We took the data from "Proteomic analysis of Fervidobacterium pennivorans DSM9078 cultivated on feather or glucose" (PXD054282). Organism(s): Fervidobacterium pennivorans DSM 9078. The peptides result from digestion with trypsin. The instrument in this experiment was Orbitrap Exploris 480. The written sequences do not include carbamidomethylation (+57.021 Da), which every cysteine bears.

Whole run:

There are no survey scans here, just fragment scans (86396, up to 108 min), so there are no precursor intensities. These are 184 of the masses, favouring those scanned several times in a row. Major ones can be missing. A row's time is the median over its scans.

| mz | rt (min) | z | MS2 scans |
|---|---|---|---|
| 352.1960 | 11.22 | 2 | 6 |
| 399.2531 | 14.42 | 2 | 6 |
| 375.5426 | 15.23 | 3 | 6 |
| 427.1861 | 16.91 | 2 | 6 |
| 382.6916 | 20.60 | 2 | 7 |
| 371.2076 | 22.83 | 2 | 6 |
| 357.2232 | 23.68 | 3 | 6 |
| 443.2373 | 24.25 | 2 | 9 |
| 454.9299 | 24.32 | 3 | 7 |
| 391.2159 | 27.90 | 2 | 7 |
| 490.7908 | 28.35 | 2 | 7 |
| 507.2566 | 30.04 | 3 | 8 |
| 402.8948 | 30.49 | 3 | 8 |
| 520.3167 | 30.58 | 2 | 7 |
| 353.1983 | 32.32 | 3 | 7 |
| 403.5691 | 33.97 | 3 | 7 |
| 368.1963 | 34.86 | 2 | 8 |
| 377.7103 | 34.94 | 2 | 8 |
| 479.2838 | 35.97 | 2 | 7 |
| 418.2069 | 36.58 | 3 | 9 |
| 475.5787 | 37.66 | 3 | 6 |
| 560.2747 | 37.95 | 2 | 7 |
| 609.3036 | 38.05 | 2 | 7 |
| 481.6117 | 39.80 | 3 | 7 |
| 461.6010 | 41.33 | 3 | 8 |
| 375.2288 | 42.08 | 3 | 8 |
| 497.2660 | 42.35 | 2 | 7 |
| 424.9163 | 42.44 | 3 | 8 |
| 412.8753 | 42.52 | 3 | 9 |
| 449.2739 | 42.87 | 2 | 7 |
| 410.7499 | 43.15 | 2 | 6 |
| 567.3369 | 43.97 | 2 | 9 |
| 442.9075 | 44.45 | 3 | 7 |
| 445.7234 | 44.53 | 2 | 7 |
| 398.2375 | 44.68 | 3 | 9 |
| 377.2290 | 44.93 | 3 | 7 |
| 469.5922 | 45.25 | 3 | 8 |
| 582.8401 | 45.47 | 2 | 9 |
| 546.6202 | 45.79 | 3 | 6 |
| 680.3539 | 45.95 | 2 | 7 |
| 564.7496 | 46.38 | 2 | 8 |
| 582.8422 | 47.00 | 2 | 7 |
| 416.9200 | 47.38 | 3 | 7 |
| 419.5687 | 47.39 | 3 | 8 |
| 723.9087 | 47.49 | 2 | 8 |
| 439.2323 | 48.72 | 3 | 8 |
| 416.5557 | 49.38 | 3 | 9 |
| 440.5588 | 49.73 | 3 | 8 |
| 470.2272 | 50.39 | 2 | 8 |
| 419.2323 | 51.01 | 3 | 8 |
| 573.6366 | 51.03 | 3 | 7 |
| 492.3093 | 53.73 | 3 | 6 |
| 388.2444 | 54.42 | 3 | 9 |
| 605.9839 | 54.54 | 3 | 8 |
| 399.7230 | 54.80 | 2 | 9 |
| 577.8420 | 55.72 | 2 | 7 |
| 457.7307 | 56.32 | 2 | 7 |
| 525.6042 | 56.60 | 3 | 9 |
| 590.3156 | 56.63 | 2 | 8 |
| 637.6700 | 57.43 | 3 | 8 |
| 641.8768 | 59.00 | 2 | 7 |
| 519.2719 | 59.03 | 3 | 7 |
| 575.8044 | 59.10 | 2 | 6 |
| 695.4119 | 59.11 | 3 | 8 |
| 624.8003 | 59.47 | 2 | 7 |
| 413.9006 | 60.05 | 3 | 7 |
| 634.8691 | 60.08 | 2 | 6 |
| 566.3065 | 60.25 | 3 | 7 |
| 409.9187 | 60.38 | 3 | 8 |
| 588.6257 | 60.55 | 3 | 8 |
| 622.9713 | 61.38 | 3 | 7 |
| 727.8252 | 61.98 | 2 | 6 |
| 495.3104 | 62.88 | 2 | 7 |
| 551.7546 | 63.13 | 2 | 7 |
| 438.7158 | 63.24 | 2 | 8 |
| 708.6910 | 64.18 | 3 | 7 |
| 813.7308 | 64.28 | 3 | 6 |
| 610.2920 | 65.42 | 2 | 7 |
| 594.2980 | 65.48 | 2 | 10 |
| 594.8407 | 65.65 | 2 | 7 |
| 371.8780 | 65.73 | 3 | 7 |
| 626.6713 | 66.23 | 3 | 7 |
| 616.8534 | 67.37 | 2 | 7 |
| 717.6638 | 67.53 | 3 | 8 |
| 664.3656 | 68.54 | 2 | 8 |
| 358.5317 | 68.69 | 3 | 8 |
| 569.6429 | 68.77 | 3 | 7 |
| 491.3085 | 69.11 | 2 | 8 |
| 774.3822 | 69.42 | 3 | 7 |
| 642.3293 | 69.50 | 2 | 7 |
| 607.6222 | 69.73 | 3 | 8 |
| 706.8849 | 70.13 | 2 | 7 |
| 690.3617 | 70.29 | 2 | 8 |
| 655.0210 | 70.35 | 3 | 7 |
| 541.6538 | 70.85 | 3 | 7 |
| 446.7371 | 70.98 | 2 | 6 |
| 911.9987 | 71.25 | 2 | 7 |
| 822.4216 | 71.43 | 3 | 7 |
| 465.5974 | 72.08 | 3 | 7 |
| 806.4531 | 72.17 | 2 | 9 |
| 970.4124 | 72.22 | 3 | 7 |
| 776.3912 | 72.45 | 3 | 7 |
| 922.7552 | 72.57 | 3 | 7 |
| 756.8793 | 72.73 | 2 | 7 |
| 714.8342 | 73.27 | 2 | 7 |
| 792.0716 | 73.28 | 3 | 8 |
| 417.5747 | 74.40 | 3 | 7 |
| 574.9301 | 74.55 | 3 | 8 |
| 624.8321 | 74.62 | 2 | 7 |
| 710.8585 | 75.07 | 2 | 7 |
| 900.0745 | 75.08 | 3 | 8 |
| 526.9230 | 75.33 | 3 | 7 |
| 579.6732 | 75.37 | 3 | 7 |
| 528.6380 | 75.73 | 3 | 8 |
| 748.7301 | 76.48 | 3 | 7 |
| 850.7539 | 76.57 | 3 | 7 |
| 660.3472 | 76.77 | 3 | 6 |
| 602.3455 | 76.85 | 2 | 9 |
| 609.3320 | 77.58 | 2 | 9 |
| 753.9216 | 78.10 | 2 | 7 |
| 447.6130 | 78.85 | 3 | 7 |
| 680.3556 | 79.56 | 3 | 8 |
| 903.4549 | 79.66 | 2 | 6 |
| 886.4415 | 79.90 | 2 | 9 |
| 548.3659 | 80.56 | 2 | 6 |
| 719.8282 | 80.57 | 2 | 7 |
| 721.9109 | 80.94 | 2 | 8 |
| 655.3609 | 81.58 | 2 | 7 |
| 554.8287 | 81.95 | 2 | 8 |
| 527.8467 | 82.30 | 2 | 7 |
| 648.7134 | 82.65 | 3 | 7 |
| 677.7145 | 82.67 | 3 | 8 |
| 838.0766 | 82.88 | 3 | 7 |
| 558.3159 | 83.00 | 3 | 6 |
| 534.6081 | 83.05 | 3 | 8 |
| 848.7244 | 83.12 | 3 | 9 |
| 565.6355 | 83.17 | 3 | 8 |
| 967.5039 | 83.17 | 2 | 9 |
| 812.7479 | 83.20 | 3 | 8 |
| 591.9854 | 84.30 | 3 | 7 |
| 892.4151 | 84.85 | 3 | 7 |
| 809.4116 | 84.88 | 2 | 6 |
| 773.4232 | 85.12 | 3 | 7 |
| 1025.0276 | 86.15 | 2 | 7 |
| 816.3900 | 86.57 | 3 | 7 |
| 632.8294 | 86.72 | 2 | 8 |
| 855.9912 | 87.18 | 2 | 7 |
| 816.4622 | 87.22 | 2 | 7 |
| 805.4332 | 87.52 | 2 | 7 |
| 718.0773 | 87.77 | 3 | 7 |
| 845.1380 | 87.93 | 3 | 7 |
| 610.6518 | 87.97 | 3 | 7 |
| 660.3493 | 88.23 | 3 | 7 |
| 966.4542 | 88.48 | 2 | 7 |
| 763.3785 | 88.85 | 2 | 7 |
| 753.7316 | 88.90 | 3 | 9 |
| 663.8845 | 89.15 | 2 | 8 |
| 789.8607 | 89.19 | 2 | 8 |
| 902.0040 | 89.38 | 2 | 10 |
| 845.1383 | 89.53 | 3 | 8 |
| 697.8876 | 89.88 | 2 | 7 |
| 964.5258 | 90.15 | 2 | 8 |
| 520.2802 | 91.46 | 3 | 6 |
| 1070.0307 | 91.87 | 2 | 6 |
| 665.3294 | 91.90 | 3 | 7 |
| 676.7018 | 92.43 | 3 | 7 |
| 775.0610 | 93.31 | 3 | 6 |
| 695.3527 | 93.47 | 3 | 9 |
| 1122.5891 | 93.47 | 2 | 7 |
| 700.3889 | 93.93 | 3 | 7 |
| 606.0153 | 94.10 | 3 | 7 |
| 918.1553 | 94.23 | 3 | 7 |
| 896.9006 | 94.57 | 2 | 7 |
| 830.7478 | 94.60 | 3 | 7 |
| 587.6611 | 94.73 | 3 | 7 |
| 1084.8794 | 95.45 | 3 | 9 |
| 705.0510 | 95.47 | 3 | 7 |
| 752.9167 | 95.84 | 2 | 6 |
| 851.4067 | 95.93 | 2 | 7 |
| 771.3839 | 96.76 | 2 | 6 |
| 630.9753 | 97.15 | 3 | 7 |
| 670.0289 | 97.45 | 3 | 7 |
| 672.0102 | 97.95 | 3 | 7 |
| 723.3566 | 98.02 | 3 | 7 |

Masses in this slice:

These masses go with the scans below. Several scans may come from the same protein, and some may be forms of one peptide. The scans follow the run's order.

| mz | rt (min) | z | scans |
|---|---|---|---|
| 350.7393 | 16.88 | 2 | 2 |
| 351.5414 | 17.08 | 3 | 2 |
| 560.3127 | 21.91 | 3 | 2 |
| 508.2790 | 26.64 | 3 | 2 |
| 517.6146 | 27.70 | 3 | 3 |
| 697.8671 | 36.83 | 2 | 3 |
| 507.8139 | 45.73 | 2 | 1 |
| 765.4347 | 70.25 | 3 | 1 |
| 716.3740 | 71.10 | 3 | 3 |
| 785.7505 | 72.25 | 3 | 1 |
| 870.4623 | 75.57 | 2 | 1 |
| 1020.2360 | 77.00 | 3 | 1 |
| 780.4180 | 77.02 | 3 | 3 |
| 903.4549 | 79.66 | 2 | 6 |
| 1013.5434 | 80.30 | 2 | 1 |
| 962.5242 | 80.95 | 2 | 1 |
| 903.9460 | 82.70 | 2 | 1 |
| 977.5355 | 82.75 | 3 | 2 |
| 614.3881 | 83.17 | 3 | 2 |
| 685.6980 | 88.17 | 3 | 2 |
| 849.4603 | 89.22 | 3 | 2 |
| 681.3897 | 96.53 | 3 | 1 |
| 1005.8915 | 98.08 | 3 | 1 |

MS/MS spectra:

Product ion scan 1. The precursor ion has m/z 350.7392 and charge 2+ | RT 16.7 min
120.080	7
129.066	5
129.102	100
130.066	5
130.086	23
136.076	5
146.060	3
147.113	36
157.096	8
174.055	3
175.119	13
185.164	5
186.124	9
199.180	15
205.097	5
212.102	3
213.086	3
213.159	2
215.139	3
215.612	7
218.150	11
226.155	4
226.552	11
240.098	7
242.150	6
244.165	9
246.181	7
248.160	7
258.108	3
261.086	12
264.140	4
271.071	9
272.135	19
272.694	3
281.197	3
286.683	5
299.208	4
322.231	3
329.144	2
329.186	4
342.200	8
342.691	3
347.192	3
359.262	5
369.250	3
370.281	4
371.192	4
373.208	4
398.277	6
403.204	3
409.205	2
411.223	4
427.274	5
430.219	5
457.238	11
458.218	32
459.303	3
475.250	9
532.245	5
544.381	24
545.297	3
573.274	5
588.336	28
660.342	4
Match: GVGKLVK (confidence 0.95)
Assigned peaks:
* 147.113 = y1
* 246.181 = y2
* 359.262 = y3
* 544.381 = y5
* 272.694 = y5^2
* 322.231 = y6^2
* 157.096 = b2
* 130.086 = y1-NH3
* 129.102 = a2
* 186.124 = a3
* 299.208 = internal-GKL
* 398.277 = internal-VGKL

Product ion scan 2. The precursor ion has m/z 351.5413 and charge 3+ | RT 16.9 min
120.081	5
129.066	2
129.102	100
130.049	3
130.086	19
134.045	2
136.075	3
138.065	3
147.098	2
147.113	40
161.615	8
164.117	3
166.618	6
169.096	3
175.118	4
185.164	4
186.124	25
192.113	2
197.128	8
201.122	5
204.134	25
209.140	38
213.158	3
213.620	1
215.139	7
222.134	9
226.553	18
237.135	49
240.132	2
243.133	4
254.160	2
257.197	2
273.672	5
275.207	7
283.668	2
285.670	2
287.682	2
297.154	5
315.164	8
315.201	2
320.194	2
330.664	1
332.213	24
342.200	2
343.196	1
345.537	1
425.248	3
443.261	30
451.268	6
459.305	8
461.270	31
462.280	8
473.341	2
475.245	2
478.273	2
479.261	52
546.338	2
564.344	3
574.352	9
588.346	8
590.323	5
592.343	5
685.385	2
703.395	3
Match: HVIEIEGKK (confidence 0.99)
Assigned peaks:
* 147.113 = y1
* 275.207 = y2
* 166.618 = y3^2
* 461.270 = y4
* 574.352 = y5
* 287.682 = y5^2
* 703.395 = y6
* 237.135 = b2
* 479.261 = b4
* 240.132 = b4^2
* 592.343 = b5
* 129.102 = y1-H2O
* 130.086 = y1-NH3
* 257.197 = y2-H2O
* 315.201 = y3-NH3
* 443.261 = y4-H2O
* 222.134 = y4-H2O^2
* 685.385 = y6-H2O
* 343.196 = y6-H2O^2
* 209.140 = a2
* 451.268 = a4
* 564.344 = a5
* 345.537 = precursor-H2O^3
* 185.164 = internal-VI-CO
* 186.124 = internal-GK
* 213.158 = internal-VI
* 215.139 = internal-IE-CO
* 243.133 = internal-IE
* 297.154 = internal-EGK-H2O
* 315.164 = internal-EGK
* 342.200 = internal-VIE

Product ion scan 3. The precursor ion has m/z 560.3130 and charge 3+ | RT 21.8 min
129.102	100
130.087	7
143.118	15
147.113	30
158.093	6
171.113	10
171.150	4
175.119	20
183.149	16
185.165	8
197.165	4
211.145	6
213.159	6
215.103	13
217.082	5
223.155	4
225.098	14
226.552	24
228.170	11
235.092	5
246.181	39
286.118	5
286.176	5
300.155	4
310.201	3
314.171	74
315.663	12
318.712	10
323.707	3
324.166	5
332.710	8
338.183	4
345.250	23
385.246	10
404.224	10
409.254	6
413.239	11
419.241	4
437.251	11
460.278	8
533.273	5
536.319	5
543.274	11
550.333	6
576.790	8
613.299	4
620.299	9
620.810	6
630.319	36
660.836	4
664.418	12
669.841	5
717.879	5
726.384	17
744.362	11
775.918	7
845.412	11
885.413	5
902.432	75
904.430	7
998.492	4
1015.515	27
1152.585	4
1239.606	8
Match: KVIVSHIGTNPETQR (confidence 0.99)
Assigned peaks:
* 175.119 = y1
* 404.224 = y3
* 533.273 = y4
* 630.319 = y5
* 315.663 = y5^2
* 744.362 = y6
* 845.412 = y7
* 902.432 = y8
* 1015.515 = y9
* 1152.585 = y10
* 576.790 = y10^2
* 1239.606 = y11
* 669.841 = y12^2
* 726.384 = y13^2
* 775.918 = y14^2
* 228.170 = b2
* 664.418 = b6
* 332.710 = b6^2
* 158.093 = y1-NH3
* 613.299 = y5-NH3
* 885.413 = y8-NH3
* 998.492 = y9-NH3
* 660.836 = y12-H2O^2
* 211.145 = b2-NH3
* 323.707 = b6-H2O^2
* 409.254 = b8-NH3^2
* 324.166 = internal-VSH
* 338.183 = internal-SHI
* 437.251 = internal-IVSH

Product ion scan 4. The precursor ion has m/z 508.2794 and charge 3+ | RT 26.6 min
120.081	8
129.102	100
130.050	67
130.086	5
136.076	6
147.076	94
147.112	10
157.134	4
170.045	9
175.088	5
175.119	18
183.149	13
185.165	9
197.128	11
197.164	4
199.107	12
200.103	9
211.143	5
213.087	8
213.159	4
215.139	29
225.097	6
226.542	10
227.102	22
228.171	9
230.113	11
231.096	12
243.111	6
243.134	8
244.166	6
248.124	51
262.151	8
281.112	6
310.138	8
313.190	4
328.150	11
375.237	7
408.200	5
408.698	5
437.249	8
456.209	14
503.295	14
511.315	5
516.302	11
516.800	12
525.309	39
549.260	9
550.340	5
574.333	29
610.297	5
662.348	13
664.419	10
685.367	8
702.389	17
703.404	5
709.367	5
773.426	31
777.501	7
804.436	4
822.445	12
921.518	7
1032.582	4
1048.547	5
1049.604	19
Compared with scan 3, this peptide measures about 156.10 Da lighter. Recurring here: that scan's b2 and b6. Shifted by that mass: that scan's y3 to 248.124 (y2 here).
Match: KVIVSHIGTNPETQ (confidence 0.90)
Assigned peaks:
* 147.076 = y1
* 248.124 = y2
* 228.171 = b2
* 664.419 = b6
* 777.501 = b7
* 1049.604 = b10
* 525.309 = b10^2
* 130.050 = y1-NH3
* 230.113 = y2-H2O
* 231.096 = y2-NH3
* 456.209 = y4-H2O
* 211.143 = b2-NH3
* 1032.582 = b10-NH3
* 516.302 = b10-H2O^2
* 516.800 = b10-NH3^2
* 310.138 = internal-PET-H2O
* 328.150 = internal-PET
* 437.249 = internal-IVSH

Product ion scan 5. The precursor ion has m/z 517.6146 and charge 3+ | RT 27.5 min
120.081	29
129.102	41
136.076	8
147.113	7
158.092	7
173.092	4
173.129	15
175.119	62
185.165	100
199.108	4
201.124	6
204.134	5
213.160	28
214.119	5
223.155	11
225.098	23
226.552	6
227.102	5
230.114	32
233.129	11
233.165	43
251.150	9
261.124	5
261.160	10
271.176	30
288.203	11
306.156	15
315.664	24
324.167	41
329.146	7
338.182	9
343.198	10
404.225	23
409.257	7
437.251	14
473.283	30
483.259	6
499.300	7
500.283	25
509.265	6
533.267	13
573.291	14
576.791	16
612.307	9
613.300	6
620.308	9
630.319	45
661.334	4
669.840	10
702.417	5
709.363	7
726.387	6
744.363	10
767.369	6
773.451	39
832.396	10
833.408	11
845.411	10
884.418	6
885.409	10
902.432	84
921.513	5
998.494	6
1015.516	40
Relative to scan 3, this peptide measures about 128.10 Da lighter. Shared peaks include scan 3's y5^2, y6, y7, y8, y9, y10^2, y12^2 and y13^2.
Match: VIVSHIGTNPETQR (confidence 0.99)
Assigned peaks:
* 175.119 = y1
* 404.225 = y3
* 533.267 = y4
* 630.319 = y5
* 315.664 = y5^2
* 744.363 = y6
* 845.411 = y7
* 902.432 = y8
* 1015.516 = y9
* 576.791 = y10^2
* 620.308 = y11^2
* 669.840 = y12^2
* 726.387 = y13^2
* 213.160 = b2
* 921.513 = b9
* 158.092 = y1-NH3
* 612.307 = y5-H2O
* 884.418 = y8-H2O
* 885.409 = y8-NH3
* 998.494 = y9-NH3
* 661.334 = y12-NH3^2
* 185.165 = a2
* 199.108 = internal-PE-CO
* 223.155 = internal-HI-CO
* 225.098 = internal-SH
* 227.102 = internal-PE
* 230.114 = internal-TQ
* 251.150 = internal-HI
* 306.156 = internal-VSH-H2O
* 324.167 = internal-VSH
* 338.182 = internal-SHI
* 437.251 = internal-IVSH

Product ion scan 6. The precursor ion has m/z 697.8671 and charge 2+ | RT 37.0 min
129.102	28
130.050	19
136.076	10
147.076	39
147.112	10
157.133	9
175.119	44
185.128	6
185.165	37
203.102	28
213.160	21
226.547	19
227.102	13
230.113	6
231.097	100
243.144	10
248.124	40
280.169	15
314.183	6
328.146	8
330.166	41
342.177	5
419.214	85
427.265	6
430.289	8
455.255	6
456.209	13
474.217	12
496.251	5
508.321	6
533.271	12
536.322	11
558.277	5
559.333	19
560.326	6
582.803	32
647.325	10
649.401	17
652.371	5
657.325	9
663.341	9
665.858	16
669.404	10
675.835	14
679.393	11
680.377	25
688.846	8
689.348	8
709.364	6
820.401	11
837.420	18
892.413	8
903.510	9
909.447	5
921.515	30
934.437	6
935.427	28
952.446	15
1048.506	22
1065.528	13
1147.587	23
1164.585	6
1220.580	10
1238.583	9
Relative to scan 4, the neutral mass is about 128.10 Da lighter. The peaks in common include that scan's y1 and y2. Moved by the same mass: that scan's b6 to 536.322 (b5 here), b7 to 649.401 (b6 here), b10 to 921.515 (b9 here).
Match: VIVSHIGTNPETQ (confidence 0.99)
Assigned peaks:
* 147.076 = y1
* 248.124 = y2
* 474.217 = y4
* 213.160 = b2
* 536.322 = b5
* 649.401 = b6
* 921.515 = b9
* 130.050 = y1-NH3
* 230.113 = y2-H2O
* 231.097 = y2-NH3
* 456.209 = y4-H2O
* 903.510 = b9-H2O
* 185.165 = a2
* 508.321 = a5
* 689.348 = precursor-NH3^2

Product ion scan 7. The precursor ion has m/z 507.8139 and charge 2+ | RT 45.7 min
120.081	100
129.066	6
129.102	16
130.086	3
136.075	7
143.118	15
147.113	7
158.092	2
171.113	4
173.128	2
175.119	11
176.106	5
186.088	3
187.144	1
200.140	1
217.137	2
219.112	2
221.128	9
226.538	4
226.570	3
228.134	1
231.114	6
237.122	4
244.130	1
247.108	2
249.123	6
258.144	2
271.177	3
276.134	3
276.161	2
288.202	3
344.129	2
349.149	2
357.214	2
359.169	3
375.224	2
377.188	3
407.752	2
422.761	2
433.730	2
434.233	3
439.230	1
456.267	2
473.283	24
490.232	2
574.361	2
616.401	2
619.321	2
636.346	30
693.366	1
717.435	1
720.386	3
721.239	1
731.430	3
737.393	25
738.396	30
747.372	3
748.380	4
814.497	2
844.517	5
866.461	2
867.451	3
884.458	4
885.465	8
Match: GIIDKIVEK (confidence 0.90)
Assigned peaks:
* 147.113 = y1
* 375.224 = y3
* 616.401 = y5
* 731.430 = y6
* 844.517 = y7
* 422.761 = y7^2
* 171.113 = b2
* 129.102 = y1-H2O
* 130.086 = y1-NH3
* 258.144 = y2-H2O
* 357.214 = y3-H2O
* 143.118 = a2

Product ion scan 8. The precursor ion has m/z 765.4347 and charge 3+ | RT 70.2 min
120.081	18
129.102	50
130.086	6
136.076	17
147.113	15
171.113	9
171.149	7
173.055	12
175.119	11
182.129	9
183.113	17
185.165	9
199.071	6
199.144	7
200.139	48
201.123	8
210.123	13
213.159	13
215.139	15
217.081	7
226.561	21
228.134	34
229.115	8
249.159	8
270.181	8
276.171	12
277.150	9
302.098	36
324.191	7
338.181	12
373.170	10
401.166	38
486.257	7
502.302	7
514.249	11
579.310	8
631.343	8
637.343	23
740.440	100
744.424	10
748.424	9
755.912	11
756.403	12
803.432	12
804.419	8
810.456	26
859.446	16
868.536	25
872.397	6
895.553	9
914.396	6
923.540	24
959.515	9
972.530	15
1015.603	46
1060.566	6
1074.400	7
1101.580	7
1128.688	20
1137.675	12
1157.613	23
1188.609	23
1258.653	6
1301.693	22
Match: IRAGGAGLGGILTPTGVGTVVENGK (confidence 0.90)
Assigned peaks:
* 147.113 = y1
* 803.432 = y8
* 959.515 = y10
* 1060.566 = y11
* 1157.613 = y12
* 579.310 = y12^2
* 1258.653 = y13
* 810.456 = b10
* 923.540 = b11
* 1137.675 = b13
* 129.102 = y1-H2O
* 130.086 = y1-NH3

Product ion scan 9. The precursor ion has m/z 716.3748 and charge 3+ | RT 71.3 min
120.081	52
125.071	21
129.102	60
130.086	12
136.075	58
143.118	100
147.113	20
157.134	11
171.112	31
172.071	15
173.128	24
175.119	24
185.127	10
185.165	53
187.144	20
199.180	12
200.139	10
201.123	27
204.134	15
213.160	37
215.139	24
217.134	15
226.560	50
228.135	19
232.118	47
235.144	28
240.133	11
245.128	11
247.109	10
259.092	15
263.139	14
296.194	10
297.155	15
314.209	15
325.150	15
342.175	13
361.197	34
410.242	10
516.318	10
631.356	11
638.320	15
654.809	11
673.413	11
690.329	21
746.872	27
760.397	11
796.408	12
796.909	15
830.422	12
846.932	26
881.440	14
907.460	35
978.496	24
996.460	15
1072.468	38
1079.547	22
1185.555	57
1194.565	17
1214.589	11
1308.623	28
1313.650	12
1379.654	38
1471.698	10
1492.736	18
Match: GIGNLTVIANDTAFEDRGVGK (confidence 0.99)
Assigned peaks:
* 147.113 = y1
* 204.134 = y2
* 516.318 = y5
* 631.356 = y6
* 760.397 = y7
* 907.460 = y8
* 978.496 = y9
* 1079.547 = y10
* 1194.565 = y11
* 1308.623 = y12
* 654.809 = y12^2
* 1379.654 = y13
* 690.329 = y13^2
* 1492.736 = y14
* 746.872 = y14^2
* 796.408 = y15^2
* 846.932 = y16^2
* 171.112 = b2
* 228.135 = b3
* 342.175 = b4
* 129.102 = y1-H2O
* 130.086 = y1-NH3
* 325.150 = b4-NH3
* 143.118 = a2
* 200.139 = a3
* 157.134 = internal-IA-CO
* 172.071 = internal-GN
* 173.128 = internal-TV-CO
* 185.127 = internal-IA
* 185.165 = internal-VI-CO
* 187.144 = internal-LT-CO
* 201.123 = internal-TV
* 213.160 = internal-VI
* 215.139 = internal-LT
* 296.194 = internal-LTV-H2O
* 314.209 = internal-LTV
* 120.081 = Imm-F
* 796.909 = y15^2 isotope

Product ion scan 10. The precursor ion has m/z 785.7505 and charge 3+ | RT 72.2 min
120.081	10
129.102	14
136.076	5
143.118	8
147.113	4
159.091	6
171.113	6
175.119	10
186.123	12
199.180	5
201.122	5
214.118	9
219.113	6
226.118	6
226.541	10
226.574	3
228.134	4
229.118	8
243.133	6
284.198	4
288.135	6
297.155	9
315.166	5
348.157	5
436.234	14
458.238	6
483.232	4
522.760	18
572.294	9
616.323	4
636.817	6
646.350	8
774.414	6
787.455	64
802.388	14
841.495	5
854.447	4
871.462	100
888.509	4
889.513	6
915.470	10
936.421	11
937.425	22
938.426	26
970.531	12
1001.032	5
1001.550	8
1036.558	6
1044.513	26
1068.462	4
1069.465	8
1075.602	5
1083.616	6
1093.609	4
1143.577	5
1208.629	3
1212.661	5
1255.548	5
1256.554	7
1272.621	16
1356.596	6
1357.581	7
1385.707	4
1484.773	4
Match: RQM(ox)IAGELEVELVPQGTLAER (confidence 0.99)
Assigned peaks:
* 175.119 = y1
* 646.350 = y6
* 774.414 = y7
* 871.462 = y8
* 436.234 = y8^2
* 970.531 = y9
* 1083.616 = y10
* 1212.661 = y11
* 616.323 = b5
* 802.388 = b7
* 915.470 = b8
* 458.238 = b8^2
* 1044.513 = b9
* 522.760 = b9^2
* 1143.577 = b10
* 572.294 = b10^2
* 1272.621 = b11
* 636.817 = b11^2
* 1385.707 = b12
* 1484.773 = b13
* 315.166 = y6-NH3^2
* 1208.629 = b11-CH4SO
* 201.122 = internal-EV-CO
* 226.118 = internal-PQ
* 229.118 = internal-EV
* 243.133 = internal-EL

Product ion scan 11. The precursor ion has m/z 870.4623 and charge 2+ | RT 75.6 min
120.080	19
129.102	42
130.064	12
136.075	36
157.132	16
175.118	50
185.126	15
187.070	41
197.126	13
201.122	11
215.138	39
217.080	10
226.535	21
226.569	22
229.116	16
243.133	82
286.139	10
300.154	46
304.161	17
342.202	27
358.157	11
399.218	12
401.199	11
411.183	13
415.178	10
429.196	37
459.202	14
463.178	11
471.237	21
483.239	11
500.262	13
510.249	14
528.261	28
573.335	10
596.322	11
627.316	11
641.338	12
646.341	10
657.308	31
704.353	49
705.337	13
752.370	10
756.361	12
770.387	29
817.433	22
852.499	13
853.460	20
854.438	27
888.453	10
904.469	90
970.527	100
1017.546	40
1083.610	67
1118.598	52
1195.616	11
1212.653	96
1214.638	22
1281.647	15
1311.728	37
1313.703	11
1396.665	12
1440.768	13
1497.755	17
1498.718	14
Against scan 10, the neutral mass is about 615.32 Da lighter. Shared peaks include that scan's y1, y6, y9, y10 and y11. Moved by the same mass: that scan's b7 to 187.070 (b2 here), b8 to 300.154 (b3 here), b9 to 429.196 (b4 here), b10 to 528.261 (b5 here), b11 to 657.308 (b6 here).
Match: GELEVELVPQGTLAER (confidence 0.99)
Assigned peaks:
* 175.118 = y1
* 304.161 = y2
* 646.341 = y6
* 970.527 = y9
* 1083.610 = y10
* 1212.653 = y11
* 1311.728 = y12
* 1440.768 = y13
* 187.070 = b2
* 300.154 = b3
* 429.196 = b4
* 528.261 = b5
* 657.308 = b6
* 770.387 = b7
* 853.460 = y8-H2O
* 854.438 = y8-NH3
* 1195.616 = y11-NH3
* 411.183 = b4-H2O
* 510.249 = b5-H2O
* 752.370 = b7-H2O
* 401.199 = a4
* 157.132 = internal-LA-CO
* 185.126 = internal-LA
* 197.126 = internal-VP
* 201.122 = internal-EV-CO
* 215.138 = internal-TL
* 229.116 = internal-EV
* 243.133 = internal-EL
* 342.202 = internal-LEV
* 358.157 = internal-EVE

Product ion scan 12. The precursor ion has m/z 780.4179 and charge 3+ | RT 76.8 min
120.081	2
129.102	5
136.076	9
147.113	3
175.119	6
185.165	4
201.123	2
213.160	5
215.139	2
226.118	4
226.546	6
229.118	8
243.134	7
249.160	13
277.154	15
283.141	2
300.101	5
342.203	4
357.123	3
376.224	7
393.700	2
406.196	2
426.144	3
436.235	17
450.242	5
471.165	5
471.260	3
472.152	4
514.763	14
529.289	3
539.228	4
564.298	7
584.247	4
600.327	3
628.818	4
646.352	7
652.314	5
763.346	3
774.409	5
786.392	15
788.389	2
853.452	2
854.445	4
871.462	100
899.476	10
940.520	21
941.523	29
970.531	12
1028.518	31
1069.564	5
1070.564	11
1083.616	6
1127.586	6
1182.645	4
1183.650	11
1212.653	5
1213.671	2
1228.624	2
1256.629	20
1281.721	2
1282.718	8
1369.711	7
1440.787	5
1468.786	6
Relative to scan 10, this peptide measures about 16.00 Da lighter. The peaks in common include scan 10's y1, y6, y7, y8, y8^2, y9, y10 and y11. Shifted by that mass, divided by the ion's charge: that scan's b5 to 600.327, b7 to 786.392, b8 to 899.476, b8^2 to 450.242, b9 to 1028.518.
Match: RQMIAGELEVELVPQGTLAER (confidence 0.99)
Assigned peaks:
* 175.119 = y1
* 646.352 = y6
* 774.409 = y7
* 871.462 = y8
* 436.235 = y8^2
* 970.531 = y9
* 1083.616 = y10
* 1212.653 = y11
* 529.289 = b4
* 600.327 = b5
* 786.392 = b7
* 393.700 = b7^2
* 899.476 = b8
* 450.242 = b8^2
* 1028.518 = b9
* 514.763 = b9^2
* 1127.586 = b10
* 564.298 = b10^2
* 1256.629 = b11
* 628.818 = b11^2
* 1369.711 = b12
* 1468.786 = b13
* 471.260 = y4-NH3
* 853.452 = y8-H2O
* 1440.787 = a13
* 185.165 = internal-LV-CO
* 201.123 = internal-EV-CO
* 213.160 = internal-LV
* 215.139 = internal-TL
* 226.118 = internal-PQ
* 229.118 = internal-EV
* 243.134 = internal-EL
* 283.141 = internal-PQG
* 342.203 = internal-LEV

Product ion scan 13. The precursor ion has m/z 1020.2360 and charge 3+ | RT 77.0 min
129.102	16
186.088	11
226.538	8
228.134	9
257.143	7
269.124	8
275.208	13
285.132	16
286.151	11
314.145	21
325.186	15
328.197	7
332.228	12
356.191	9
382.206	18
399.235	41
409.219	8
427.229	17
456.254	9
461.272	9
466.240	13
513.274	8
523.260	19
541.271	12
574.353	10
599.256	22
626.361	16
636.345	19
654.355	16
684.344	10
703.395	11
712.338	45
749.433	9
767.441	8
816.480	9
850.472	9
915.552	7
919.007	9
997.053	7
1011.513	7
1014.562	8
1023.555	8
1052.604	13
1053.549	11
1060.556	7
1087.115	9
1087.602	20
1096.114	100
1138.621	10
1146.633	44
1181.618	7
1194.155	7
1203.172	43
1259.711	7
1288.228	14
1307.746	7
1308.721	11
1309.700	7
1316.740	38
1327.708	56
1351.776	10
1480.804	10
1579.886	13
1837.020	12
Compared with scan 2, the neutral mass is about 2006.08 Da heavier. Recurring here: that scan's y2, y4, y5 and y6.
Match: AGGAGLGGILTPTGVGTVVENGKHVIEIEGKK (confidence 0.99)
Assigned peaks:
* 275.208 = y2
* 332.228 = y3
* 461.272 = y4
* 574.353 = y5
* 703.395 = y6
* 816.480 = y7
* 915.552 = y8
* 1052.604 = y9
* 1351.776 = y12
* 1480.804 = y13
* 1579.886 = y14
* 1837.020 = y17
* 919.007 = y17^2
* 997.053 = y19^2
* 1096.114 = y21^2
* 1146.633 = y22^2
* 1203.172 = y23^2
* 1259.711 = y24^2
* 1288.228 = y25^2
* 1316.740 = y26^2
* 186.088 = b3
* 314.145 = b5
* 427.229 = b6
* 541.271 = b8
* 654.355 = b9
* 767.441 = b10
* 129.102 = y1-H2O
* 1087.115 = y21-H2O^2
* 1087.602 = y21-NH3^2
* 1194.155 = y23-H2O^2
* 1307.746 = y26-H2O^2
* 409.219 = b6-H2O
* 466.240 = b7-H2O
* 523.260 = b8-H2O
* 636.345 = b9-H2O
* 749.433 = b10-H2O
* 850.472 = b11-H2O
* 286.151 = a5
* 399.235 = a6
* 513.274 = a8
* 626.361 = a9
* 1014.562 = precursor-NH3^3
* 228.134 = internal-GLG

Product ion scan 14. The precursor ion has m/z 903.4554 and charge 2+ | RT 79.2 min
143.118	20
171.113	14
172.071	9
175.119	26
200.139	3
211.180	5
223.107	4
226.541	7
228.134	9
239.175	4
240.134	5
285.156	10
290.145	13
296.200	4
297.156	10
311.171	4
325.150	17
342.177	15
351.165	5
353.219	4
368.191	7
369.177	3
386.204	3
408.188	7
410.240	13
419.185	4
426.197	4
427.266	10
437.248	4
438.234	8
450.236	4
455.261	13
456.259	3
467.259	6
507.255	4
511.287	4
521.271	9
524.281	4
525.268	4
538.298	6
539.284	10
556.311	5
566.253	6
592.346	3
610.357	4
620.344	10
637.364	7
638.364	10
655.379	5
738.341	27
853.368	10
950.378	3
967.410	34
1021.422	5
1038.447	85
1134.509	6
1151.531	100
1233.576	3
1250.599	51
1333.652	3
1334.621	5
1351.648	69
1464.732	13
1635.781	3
Against scan 9, the neutral mass is about 341.21 Da lighter. Recurring here: that scan's b2, b3 and b4. Shifted by that mass: that scan's y6 to 290.145 (y2 here), y7 to 419.185 (y3 here), y8 to 566.253 (y4 here), y10 to 738.341 (y6 here), y11 to 853.368 (y7 here).
Match: GIGNLTVIANDTAFEDR (confidence 0.99)
Assigned peaks:
* 175.119 = y1
* 290.145 = y2
* 419.185 = y3
* 566.253 = y4
* 738.341 = y6
* 853.368 = y7
* 967.410 = y8
* 1038.447 = y9
* 1151.531 = y10
* 1250.599 = y11
* 1351.648 = y12
* 1464.732 = y13
* 1635.781 = y15
* 171.113 = b2
* 228.134 = b3
* 342.177 = b4
* 455.261 = b5
* 556.311 = b6
* 655.379 = b7
* 950.378 = y8-NH3
* 1021.422 = y9-NH3
* 1134.509 = y10-NH3
* 1233.576 = y11-NH3
* 1334.621 = y12-NH3
* 325.150 = b4-NH3
* 437.248 = b5-H2O
* 438.234 = b5-NH3
* 538.298 = b6-H2O
* 539.284 = b6-NH3
* 637.364 = b7-H2O
* 143.118 = a2
* 200.139 = a3
* 427.266 = a5
* 172.071 = internal-GN
* 285.156 = internal-IGN
* 386.204 = internal-GNLT

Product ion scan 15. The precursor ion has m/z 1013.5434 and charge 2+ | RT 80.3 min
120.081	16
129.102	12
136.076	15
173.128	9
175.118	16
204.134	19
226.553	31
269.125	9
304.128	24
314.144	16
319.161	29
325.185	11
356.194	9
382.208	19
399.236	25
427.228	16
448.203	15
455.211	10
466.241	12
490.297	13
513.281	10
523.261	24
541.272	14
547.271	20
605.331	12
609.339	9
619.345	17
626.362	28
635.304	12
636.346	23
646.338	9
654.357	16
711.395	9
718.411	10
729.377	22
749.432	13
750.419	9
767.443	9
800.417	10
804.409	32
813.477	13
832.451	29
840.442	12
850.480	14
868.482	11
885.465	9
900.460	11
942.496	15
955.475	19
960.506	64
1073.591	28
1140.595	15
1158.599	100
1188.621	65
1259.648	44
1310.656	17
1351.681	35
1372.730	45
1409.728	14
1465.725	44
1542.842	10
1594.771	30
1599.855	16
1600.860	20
Compared with scan 13, this peptide measures about 1032.61 Da lighter. Recurring here: that scan's b5, b6, b8, b9 and b10. Shifted by that mass: that scan's y12 to 319.161 (y3 here), y14 to 547.271 (y5 here), y17 to 804.409 (y8 here).
Match: AGGAGLGGILTPTGVGTVVEN(deam)GK (confidence 0.99)
Assigned peaks:
* 204.134 = y2
* 319.161 = y3
* 448.203 = y4
* 547.271 = y5
* 646.338 = y6
* 804.409 = y8
* 960.506 = y10
* 1158.599 = y12
* 1259.648 = y13
* 1372.730 = y14
* 1542.842 = y16
* 1599.855 = y17
* 314.144 = b5
* 427.228 = b6
* 541.272 = b8
* 654.357 = b9
* 767.443 = b10
* 868.482 = b11
* 129.102 = y1-H2O
* 729.377 = y7-H2O
* 885.465 = y9-H2O
* 942.496 = y10-H2O
* 1140.595 = y12-H2O
* 466.241 = b7-H2O
* 523.261 = b8-H2O
* 636.346 = b9-H2O
* 749.432 = b10-H2O
* 850.480 = b11-H2O
* 399.236 = a6
* 513.281 = a8
* 626.362 = a9
* 1600.860 = y17 isotope

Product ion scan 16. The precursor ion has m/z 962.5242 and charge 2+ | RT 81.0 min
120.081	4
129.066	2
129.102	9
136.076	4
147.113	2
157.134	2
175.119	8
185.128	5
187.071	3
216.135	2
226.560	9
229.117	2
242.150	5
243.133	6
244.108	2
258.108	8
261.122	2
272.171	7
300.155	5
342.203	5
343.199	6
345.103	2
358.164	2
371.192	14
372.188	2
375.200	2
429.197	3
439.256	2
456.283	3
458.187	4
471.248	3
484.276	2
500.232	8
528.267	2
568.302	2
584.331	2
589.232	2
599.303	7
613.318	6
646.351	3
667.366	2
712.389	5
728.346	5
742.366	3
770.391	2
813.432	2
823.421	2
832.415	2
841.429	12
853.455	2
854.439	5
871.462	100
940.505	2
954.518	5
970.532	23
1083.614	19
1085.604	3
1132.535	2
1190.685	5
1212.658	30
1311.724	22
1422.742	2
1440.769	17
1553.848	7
Relative to scan 11, this peptide measures about 184.12 Da heavier. Recurring here: that scan's y1, y6, y9, y10, y11, y12 and y13. Moved by the same mass: scan 11's b2 to 371.192 (b4 here), b3 to 484.276 (b5 here), b4 to 613.318 (b6 here), b5 to 712.389 (b7 here), b6 to 841.429 (b8 here).
Match: IAGELEVELVPQGTLAER (confidence 0.99)
Assigned peaks:
* 175.119 = y1
* 375.200 = y3
* 646.351 = y6
* 871.462 = y8
* 970.532 = y9
* 1083.614 = y10
* 1212.658 = y11
* 1311.724 = y12
* 1440.769 = y13
* 1553.848 = y14
* 185.128 = b2
* 242.150 = b3
* 371.192 = b4
* 484.276 = b5
* 613.318 = b6
* 712.389 = b7
* 841.429 = b8
* 954.518 = b9
* 853.455 = y8-H2O
* 854.439 = y8-NH3
* 823.421 = b8-H2O
* 157.134 = a2
* 343.199 = a4
* 456.283 = a5
* 813.432 = a8
* 129.066 = internal-AG
* 187.071 = internal-GE
* 229.117 = internal-EV
* 243.133 = internal-EL
* 258.108 = internal-AGE
* 300.155 = internal-GEL
* 342.203 = internal-LEV
* 429.197 = internal-GELE
* 439.256 = internal-ELVP
* 471.248 = internal-ELEV

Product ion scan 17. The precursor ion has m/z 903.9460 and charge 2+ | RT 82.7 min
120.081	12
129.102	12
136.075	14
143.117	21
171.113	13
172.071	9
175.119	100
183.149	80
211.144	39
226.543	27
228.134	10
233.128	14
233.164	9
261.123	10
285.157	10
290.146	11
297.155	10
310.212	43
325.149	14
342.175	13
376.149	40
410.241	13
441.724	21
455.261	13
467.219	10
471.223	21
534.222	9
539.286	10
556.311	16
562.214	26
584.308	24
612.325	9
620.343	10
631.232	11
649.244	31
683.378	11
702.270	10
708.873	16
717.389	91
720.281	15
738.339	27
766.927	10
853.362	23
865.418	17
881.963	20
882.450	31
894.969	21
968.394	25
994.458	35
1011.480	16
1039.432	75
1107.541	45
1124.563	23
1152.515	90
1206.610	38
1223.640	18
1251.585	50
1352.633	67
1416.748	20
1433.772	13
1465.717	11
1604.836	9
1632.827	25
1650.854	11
Relative to scan 14, this peptide measures about 0.98 Da heavier. Shared peaks include scan 14's b3, b4, b5, b6, y1, y2, y6 and y7. Moved by the same mass: that scan's y8 to 968.394, y9 to 1039.432, y10 to 1152.515, y11 to 1251.585, y12 to 1352.633.
Match: GIGNLTVIAN(deam)DTAFEDR (confidence 0.99)
Assigned peaks:
* 175.119 = y1
* 290.146 = y2
* 738.339 = y6
* 853.362 = y7
* 968.394 = y8
* 1039.432 = y9
* 1152.515 = y10
* 1251.585 = y11
* 1352.633 = y12
* 1465.717 = y13
* 171.113 = b2
* 228.134 = b3
* 342.175 = b4
* 455.261 = b5
* 556.311 = b6
* 325.149 = b4-NH3
* 539.286 = b6-NH3
* 143.117 = a2
* 285.157 = internal-IGN
* 120.081 = Imm-F

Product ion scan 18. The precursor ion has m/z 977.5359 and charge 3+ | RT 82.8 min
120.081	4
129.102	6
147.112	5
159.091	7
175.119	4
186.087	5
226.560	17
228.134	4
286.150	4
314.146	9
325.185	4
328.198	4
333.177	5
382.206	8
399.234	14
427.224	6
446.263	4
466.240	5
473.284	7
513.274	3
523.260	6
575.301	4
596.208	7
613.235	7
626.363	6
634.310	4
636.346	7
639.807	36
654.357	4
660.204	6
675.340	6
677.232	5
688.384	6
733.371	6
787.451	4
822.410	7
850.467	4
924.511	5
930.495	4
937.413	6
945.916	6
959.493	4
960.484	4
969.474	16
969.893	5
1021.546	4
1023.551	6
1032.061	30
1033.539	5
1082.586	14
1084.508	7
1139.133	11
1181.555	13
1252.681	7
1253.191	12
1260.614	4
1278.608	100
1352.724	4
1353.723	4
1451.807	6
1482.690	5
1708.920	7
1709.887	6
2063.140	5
Relative to scan 13, the neutral mass is about 128.10 Da lighter. Shared peaks include scan 13's b3, b5, b6 and b9. Shifted by that mass: scan 13's y2 to 147.112 (y1 here), y4 to 333.177 (y3 here), y5 to 446.263 (y4 here), y6 to 575.301 (y5 here), y7 to 688.384 (y6 here).
Match: AGGAGLGGILTPTGVGTVVENGKHVIEIEGK (confidence 0.99)
Assigned peaks:
* 147.112 = y1
* 333.177 = y3
* 446.263 = y4
* 575.301 = y5
* 688.384 = y6
* 787.451 = y7
* 924.511 = y8
* 1352.724 = y12
* 1451.807 = y13
* 1708.920 = y16
* 2063.140 = y20
* 1032.061 = y20^2
* 1082.586 = y21^2
* 1139.133 = y22^2
* 1252.681 = y25^2
* 186.087 = b3
* 314.146 = b5
* 427.224 = b6
* 654.357 = b9
* 129.102 = y1-H2O
* 1023.551 = y20-NH3^2
* 466.240 = b7-H2O
* 523.260 = b8-H2O
* 636.346 = b9-H2O
* 850.467 = b11-H2O
* 286.150 = a5
* 399.234 = a6
* 626.363 = a9
* 228.134 = internal-GLG
* 1253.191 = y25^2 isotope
* 1353.723 = y12 isotope

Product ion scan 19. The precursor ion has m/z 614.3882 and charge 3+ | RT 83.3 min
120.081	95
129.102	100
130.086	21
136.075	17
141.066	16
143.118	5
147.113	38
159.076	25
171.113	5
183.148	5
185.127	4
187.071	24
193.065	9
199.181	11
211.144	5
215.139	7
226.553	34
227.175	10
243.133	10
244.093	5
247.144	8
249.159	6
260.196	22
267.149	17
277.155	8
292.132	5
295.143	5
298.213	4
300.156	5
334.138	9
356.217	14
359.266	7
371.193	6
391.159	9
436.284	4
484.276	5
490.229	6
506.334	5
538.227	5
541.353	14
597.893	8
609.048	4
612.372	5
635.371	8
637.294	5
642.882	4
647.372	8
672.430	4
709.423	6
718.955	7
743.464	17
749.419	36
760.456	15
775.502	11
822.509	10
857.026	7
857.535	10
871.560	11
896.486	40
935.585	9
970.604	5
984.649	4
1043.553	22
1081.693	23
Match: KYLLELPLKADIALIK (confidence 0.99)
Assigned peaks:
* 147.113 = y1
* 260.196 = y2
* 672.430 = y6
* 743.464 = y7
* 871.560 = y8
* 436.284 = y8^2
* 984.649 = y9
* 1081.693 = y10
* 541.353 = y10^2
* 597.893 = y11^2
* 718.955 = y13^2
* 775.502 = y14^2
* 857.026 = y15^2
* 647.372 = b5
* 760.456 = b6
* 970.604 = b8
* 642.882 = b11^2
* 129.102 = y1-H2O
* 130.086 = y1-NH3
* 298.213 = internal-IAL
* 300.156 = internal-ADI
* 356.217 = internal-LLE
* 371.193 = internal-ADIA
* 136.075 = Imm-Y
* 857.535 = y15^2 isotope
Likely also present: GEFFNEFVIK/2 at m/z 615.31, with b2 187.071, b3 334.138, y3 359.266, y4 506.334, y5 635.371, y6 749.419, y7 896.486, y8 1043.553

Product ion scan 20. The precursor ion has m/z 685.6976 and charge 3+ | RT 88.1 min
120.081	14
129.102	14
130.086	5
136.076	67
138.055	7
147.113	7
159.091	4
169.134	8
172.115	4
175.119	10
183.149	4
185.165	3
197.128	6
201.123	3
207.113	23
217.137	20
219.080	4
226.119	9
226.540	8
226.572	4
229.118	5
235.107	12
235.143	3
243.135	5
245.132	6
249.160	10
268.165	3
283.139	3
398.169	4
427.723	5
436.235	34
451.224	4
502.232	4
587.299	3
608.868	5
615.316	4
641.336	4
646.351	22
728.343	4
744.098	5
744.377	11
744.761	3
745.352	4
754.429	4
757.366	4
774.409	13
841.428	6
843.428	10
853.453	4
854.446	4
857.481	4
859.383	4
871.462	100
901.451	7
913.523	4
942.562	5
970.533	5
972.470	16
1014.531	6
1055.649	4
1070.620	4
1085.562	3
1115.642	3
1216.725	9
Compared with scan 16, the neutral mass is about 131.04 Da heavier. Recurring here: scan 16's y1, y6, y8 and y9. Shifted by that mass: that scan's b4 to 502.232 (b5 here), b5 to 615.316 (b6 here), b7 to 843.428 (b8 here), b8 to 972.470 (b9 here), b9 to 1085.562 (b10 here).
Match: MIAGELEVELVPQGTLAER (confidence 0.99)
Assigned peaks:
* 175.119 = y1
* 646.351 = y6
* 774.409 = y7
* 871.462 = y8
* 436.235 = y8^2
* 970.533 = y9
* 245.132 = b2
* 502.232 = b5
* 615.316 = b6
* 843.428 = b8
* 972.470 = b9
* 1085.562 = b10
* 853.453 = y8-H2O
* 427.723 = y8-NH3^2
* 217.137 = a2
* 169.134 = internal-VP-CO
* 197.128 = internal-VP
* 201.123 = internal-EV-CO
* 226.119 = internal-PQ
* 229.118 = internal-EV
* 243.135 = internal-EL
* 283.139 = internal-PQG

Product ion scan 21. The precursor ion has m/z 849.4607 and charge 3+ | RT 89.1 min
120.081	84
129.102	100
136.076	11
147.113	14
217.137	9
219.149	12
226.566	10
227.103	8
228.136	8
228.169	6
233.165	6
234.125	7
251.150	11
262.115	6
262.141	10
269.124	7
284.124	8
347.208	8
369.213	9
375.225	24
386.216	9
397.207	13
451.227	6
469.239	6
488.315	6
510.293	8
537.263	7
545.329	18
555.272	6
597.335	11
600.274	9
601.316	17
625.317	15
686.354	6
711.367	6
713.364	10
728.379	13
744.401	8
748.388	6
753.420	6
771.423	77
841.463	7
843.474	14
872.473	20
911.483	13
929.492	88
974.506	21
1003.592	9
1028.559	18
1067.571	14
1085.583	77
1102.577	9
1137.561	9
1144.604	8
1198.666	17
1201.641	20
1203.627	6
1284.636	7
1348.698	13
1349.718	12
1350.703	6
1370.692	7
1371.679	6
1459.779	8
Match: FVKPGNTVMIGGFLGVGTPEGIIDK (confidence 0.99)
Assigned peaks:
* 147.113 = y1
* 262.141 = y2
* 375.225 = y3
* 488.315 = y4
* 545.329 = y5
* 771.423 = y7
* 386.216 = y7^2
* 872.473 = y8
* 929.492 = y9
* 1028.559 = y10
* 1085.583 = y11
* 1198.666 = y12
* 1459.779 = y15
* 744.401 = b7
* 843.474 = b8
* 974.506 = b9
* 1144.604 = b11
* 1201.641 = b12
* 601.316 = b12^2
* 1348.698 = b13
* 129.102 = y1-H2O
* 753.420 = y7-H2O
* 911.483 = y9-H2O
* 1067.571 = y11-H2O
* 228.136 = b4-NH3^2
* 219.149 = a2
* 227.103 = internal-PE
* 228.169 = internal-VK
* 269.124 = internal-PGN
* 284.124 = internal-PEG
* 397.207 = internal-PEGI
* 469.239 = internal-PGNTV
* 510.293 = internal-PEGII
* 625.317 = internal-PEGIID
* 120.081 = Imm-F

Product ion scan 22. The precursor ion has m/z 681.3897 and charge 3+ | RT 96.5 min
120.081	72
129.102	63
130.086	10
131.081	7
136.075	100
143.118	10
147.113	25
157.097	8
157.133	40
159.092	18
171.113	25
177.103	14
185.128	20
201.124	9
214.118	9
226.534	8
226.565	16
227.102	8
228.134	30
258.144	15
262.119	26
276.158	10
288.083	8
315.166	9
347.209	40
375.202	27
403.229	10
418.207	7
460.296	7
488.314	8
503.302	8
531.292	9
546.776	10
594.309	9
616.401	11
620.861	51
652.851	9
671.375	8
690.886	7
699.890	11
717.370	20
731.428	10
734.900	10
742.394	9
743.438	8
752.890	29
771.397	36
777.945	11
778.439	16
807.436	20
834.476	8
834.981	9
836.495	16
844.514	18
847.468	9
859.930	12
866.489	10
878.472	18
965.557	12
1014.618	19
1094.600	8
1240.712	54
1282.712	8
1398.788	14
Relative to scan 7, this peptide measures about 1027.53 Da heavier. Shared peaks include scan 7's y1, y5, y6 and y7.
Match: IGGFLGVGTPEGIIDKIVEK (confidence 0.99)
Assigned peaks:
* 147.113 = y1
* 276.158 = y2
* 488.314 = y4
* 616.401 = y5
* 731.428 = y6
* 844.514 = y7
* 1014.618 = y9
* 1240.712 = y11
* 620.861 = y11^2
* 1398.788 = y13
* 699.890 = y13^2
* 171.113 = b2
* 228.134 = b3
* 375.202 = b4
* 834.476 = b17^2
* 129.102 = y1-H2O
* 130.086 = y1-NH3
* 258.144 = y2-H2O
* 690.886 = y13-H2O^2
* 143.118 = a2
* 347.209 = a4
* 214.118 = internal-GVG
* 262.119 = internal-GGF
* 315.166 = internal-GVGT
* 120.081 = Imm-F
* 834.981 = b17^2 isotope

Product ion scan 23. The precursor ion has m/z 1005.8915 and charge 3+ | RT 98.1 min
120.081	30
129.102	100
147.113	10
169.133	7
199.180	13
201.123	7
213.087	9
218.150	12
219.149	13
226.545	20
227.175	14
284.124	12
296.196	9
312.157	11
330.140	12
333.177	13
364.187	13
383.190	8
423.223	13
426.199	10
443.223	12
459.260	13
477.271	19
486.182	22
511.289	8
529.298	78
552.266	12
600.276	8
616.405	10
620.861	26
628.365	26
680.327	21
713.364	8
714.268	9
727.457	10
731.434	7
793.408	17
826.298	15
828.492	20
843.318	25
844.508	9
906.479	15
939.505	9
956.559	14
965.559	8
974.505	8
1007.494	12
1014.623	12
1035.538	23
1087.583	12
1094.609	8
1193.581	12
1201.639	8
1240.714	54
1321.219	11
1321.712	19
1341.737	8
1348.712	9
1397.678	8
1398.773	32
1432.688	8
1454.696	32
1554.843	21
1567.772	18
Relative to scan 21, this peptide measures about 469.29 Da heavier. Recurring here: that scan's b9, b12, b13 and y1. Moved by the same mass, divided by the ion's charge: that scan's y2 to 731.434 (y6 here), y3 to 844.508 (y7 here), y5 to 1014.623 (y9 here), y7 to 1240.714 (y11 here), y7^2 to 620.861 (y11^2 here).
Match: FVKPGNTVMIGGFLGVGTPEGIIDKIVEK (confidence 0.99)
Assigned peaks:
* 147.113 = y1
* 616.405 = y5
* 731.434 = y6
* 844.508 = y7
* 1014.623 = y9
* 1240.714 = y11
* 620.861 = y11^2
* 1341.737 = y12
* 1398.773 = y13
* 1554.843 = y15
* 974.505 = b9
* 1087.583 = b10
* 1201.639 = b12
* 1348.712 = b13
* 1321.219 = b26^2
* 129.102 = y1-H2O
* 364.187 = b7-NH3^2
* 219.149 = a2
* 284.124 = internal-PEG
* 600.276 = internal-PGNTVM
* 120.081 = Imm-F
* 1321.712 = b26^2 isotope

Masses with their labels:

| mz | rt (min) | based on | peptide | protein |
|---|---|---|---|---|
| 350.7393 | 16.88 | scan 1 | GVGKLVK | 3-oxoacid CoA-transferase, A subunit (H9UAY1) |
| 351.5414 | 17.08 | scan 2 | HVIEIEGKK | 3-oxoacid CoA-transferase, A subunit (H9UAY1) |
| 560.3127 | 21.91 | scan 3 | KVIVSHIGTNPETQR | 3-oxoacid CoA-transferase, A subunit (H9UAY1) |
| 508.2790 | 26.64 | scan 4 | KVIVSHIGTNPETQ | 3-oxoacid CoA-transferase, A subunit (H9UAY1) |
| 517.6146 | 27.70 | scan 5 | VIVSHIGTNPETQR | 3-oxoacid CoA-transferase, A subunit (H9UAY1) |
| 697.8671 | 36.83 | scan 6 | VIVSHIGTNPETQ | 3-oxoacid CoA-transferase, A subunit (H9UAY1) |
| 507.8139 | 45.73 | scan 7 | GIIDKIVEK | 3-oxoacid CoA-transferase, A subunit (H9UAY1) |
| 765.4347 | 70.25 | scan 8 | IRAGGAGLGGILTPTGVGTVVENGK | 3-oxoacid CoA-transferase, A subunit (H9UAY1) |
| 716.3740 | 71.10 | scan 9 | GIGNLTVIANDTAFEDRGVGK | 3-oxoacid CoA-transferase, A subunit (H9UAY1) |
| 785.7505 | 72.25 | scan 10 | RQM(ox)IAGELEVELVPQGTLAER | 3-oxoacid CoA-transferase, A subunit (H9UAY1) |
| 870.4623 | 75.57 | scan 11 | GELEVELVPQGTLAER | 3-oxoacid CoA-transferase, A subunit (H9UAY1) |
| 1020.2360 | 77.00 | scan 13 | AGGAGLGGILTPTGVGTVVENGKHVIEIEGKK | 3-oxoacid CoA-transferase, A subunit (H9UAY1) |
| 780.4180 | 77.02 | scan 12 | RQMIAGELEVELVPQGTLAER | 3-oxoacid CoA-transferase, A subunit (H9UAY1) |
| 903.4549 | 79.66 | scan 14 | GIGNLTVIANDTAFEDR | 3-oxoacid CoA-transferase, A subunit (H9UAY1) |
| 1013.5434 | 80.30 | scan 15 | AGGAGLGGILTPTGVGTVVEN(deam)GK | 3-oxoacid CoA-transferase, A subunit (H9UAY1) |
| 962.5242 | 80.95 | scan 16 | IAGELEVELVPQGTLAER | 3-oxoacid CoA-transferase, A subunit (H9UAY1) |
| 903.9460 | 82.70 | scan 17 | GIGNLTVIAN(deam)DTAFEDR | 3-oxoacid CoA-transferase, A subunit (H9UAY1) |
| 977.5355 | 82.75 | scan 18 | AGGAGLGGILTPTGVGTVVENGKHVIEIEGK | 3-oxoacid CoA-transferase, A subunit (H9UAY1) |
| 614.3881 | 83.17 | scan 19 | KYLLELPLKADIALIK | 3-oxoacid CoA-transferase, A subunit (H9UAY1) |
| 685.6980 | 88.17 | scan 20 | MIAGELEVELVPQGTLAER | 3-oxoacid CoA-transferase, A subunit (H9UAY1) |
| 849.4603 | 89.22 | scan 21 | FVKPGNTVMIGGFLGVGTPEGIIDK | 3-oxoacid CoA-transferase, A subunit (H9UAY1) |
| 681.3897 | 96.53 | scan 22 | IGGFLGVGTPEGIIDKIVEK | 3-oxoacid CoA-transferase, A subunit (H9UAY1) |
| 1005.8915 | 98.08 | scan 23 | FVKPGNTVMIGGFLGVGTPEGIIDKIVEK | 3-oxoacid CoA-transferase, A subunit (H9UAY1) |

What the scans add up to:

- Scans 1, 2, 3, 4, 5, 6, 7, 8, 9, 10, 11, 12, 13, 14, 15, 16, 17, 18, 19, 20, 21, 22 and 23: 21 peptides of 3-oxoacid CoA-transferase, A subunit (Ferpe_0536, H9UAY1). These scans cover residues 12-64 and 70-153 of its 218 residues.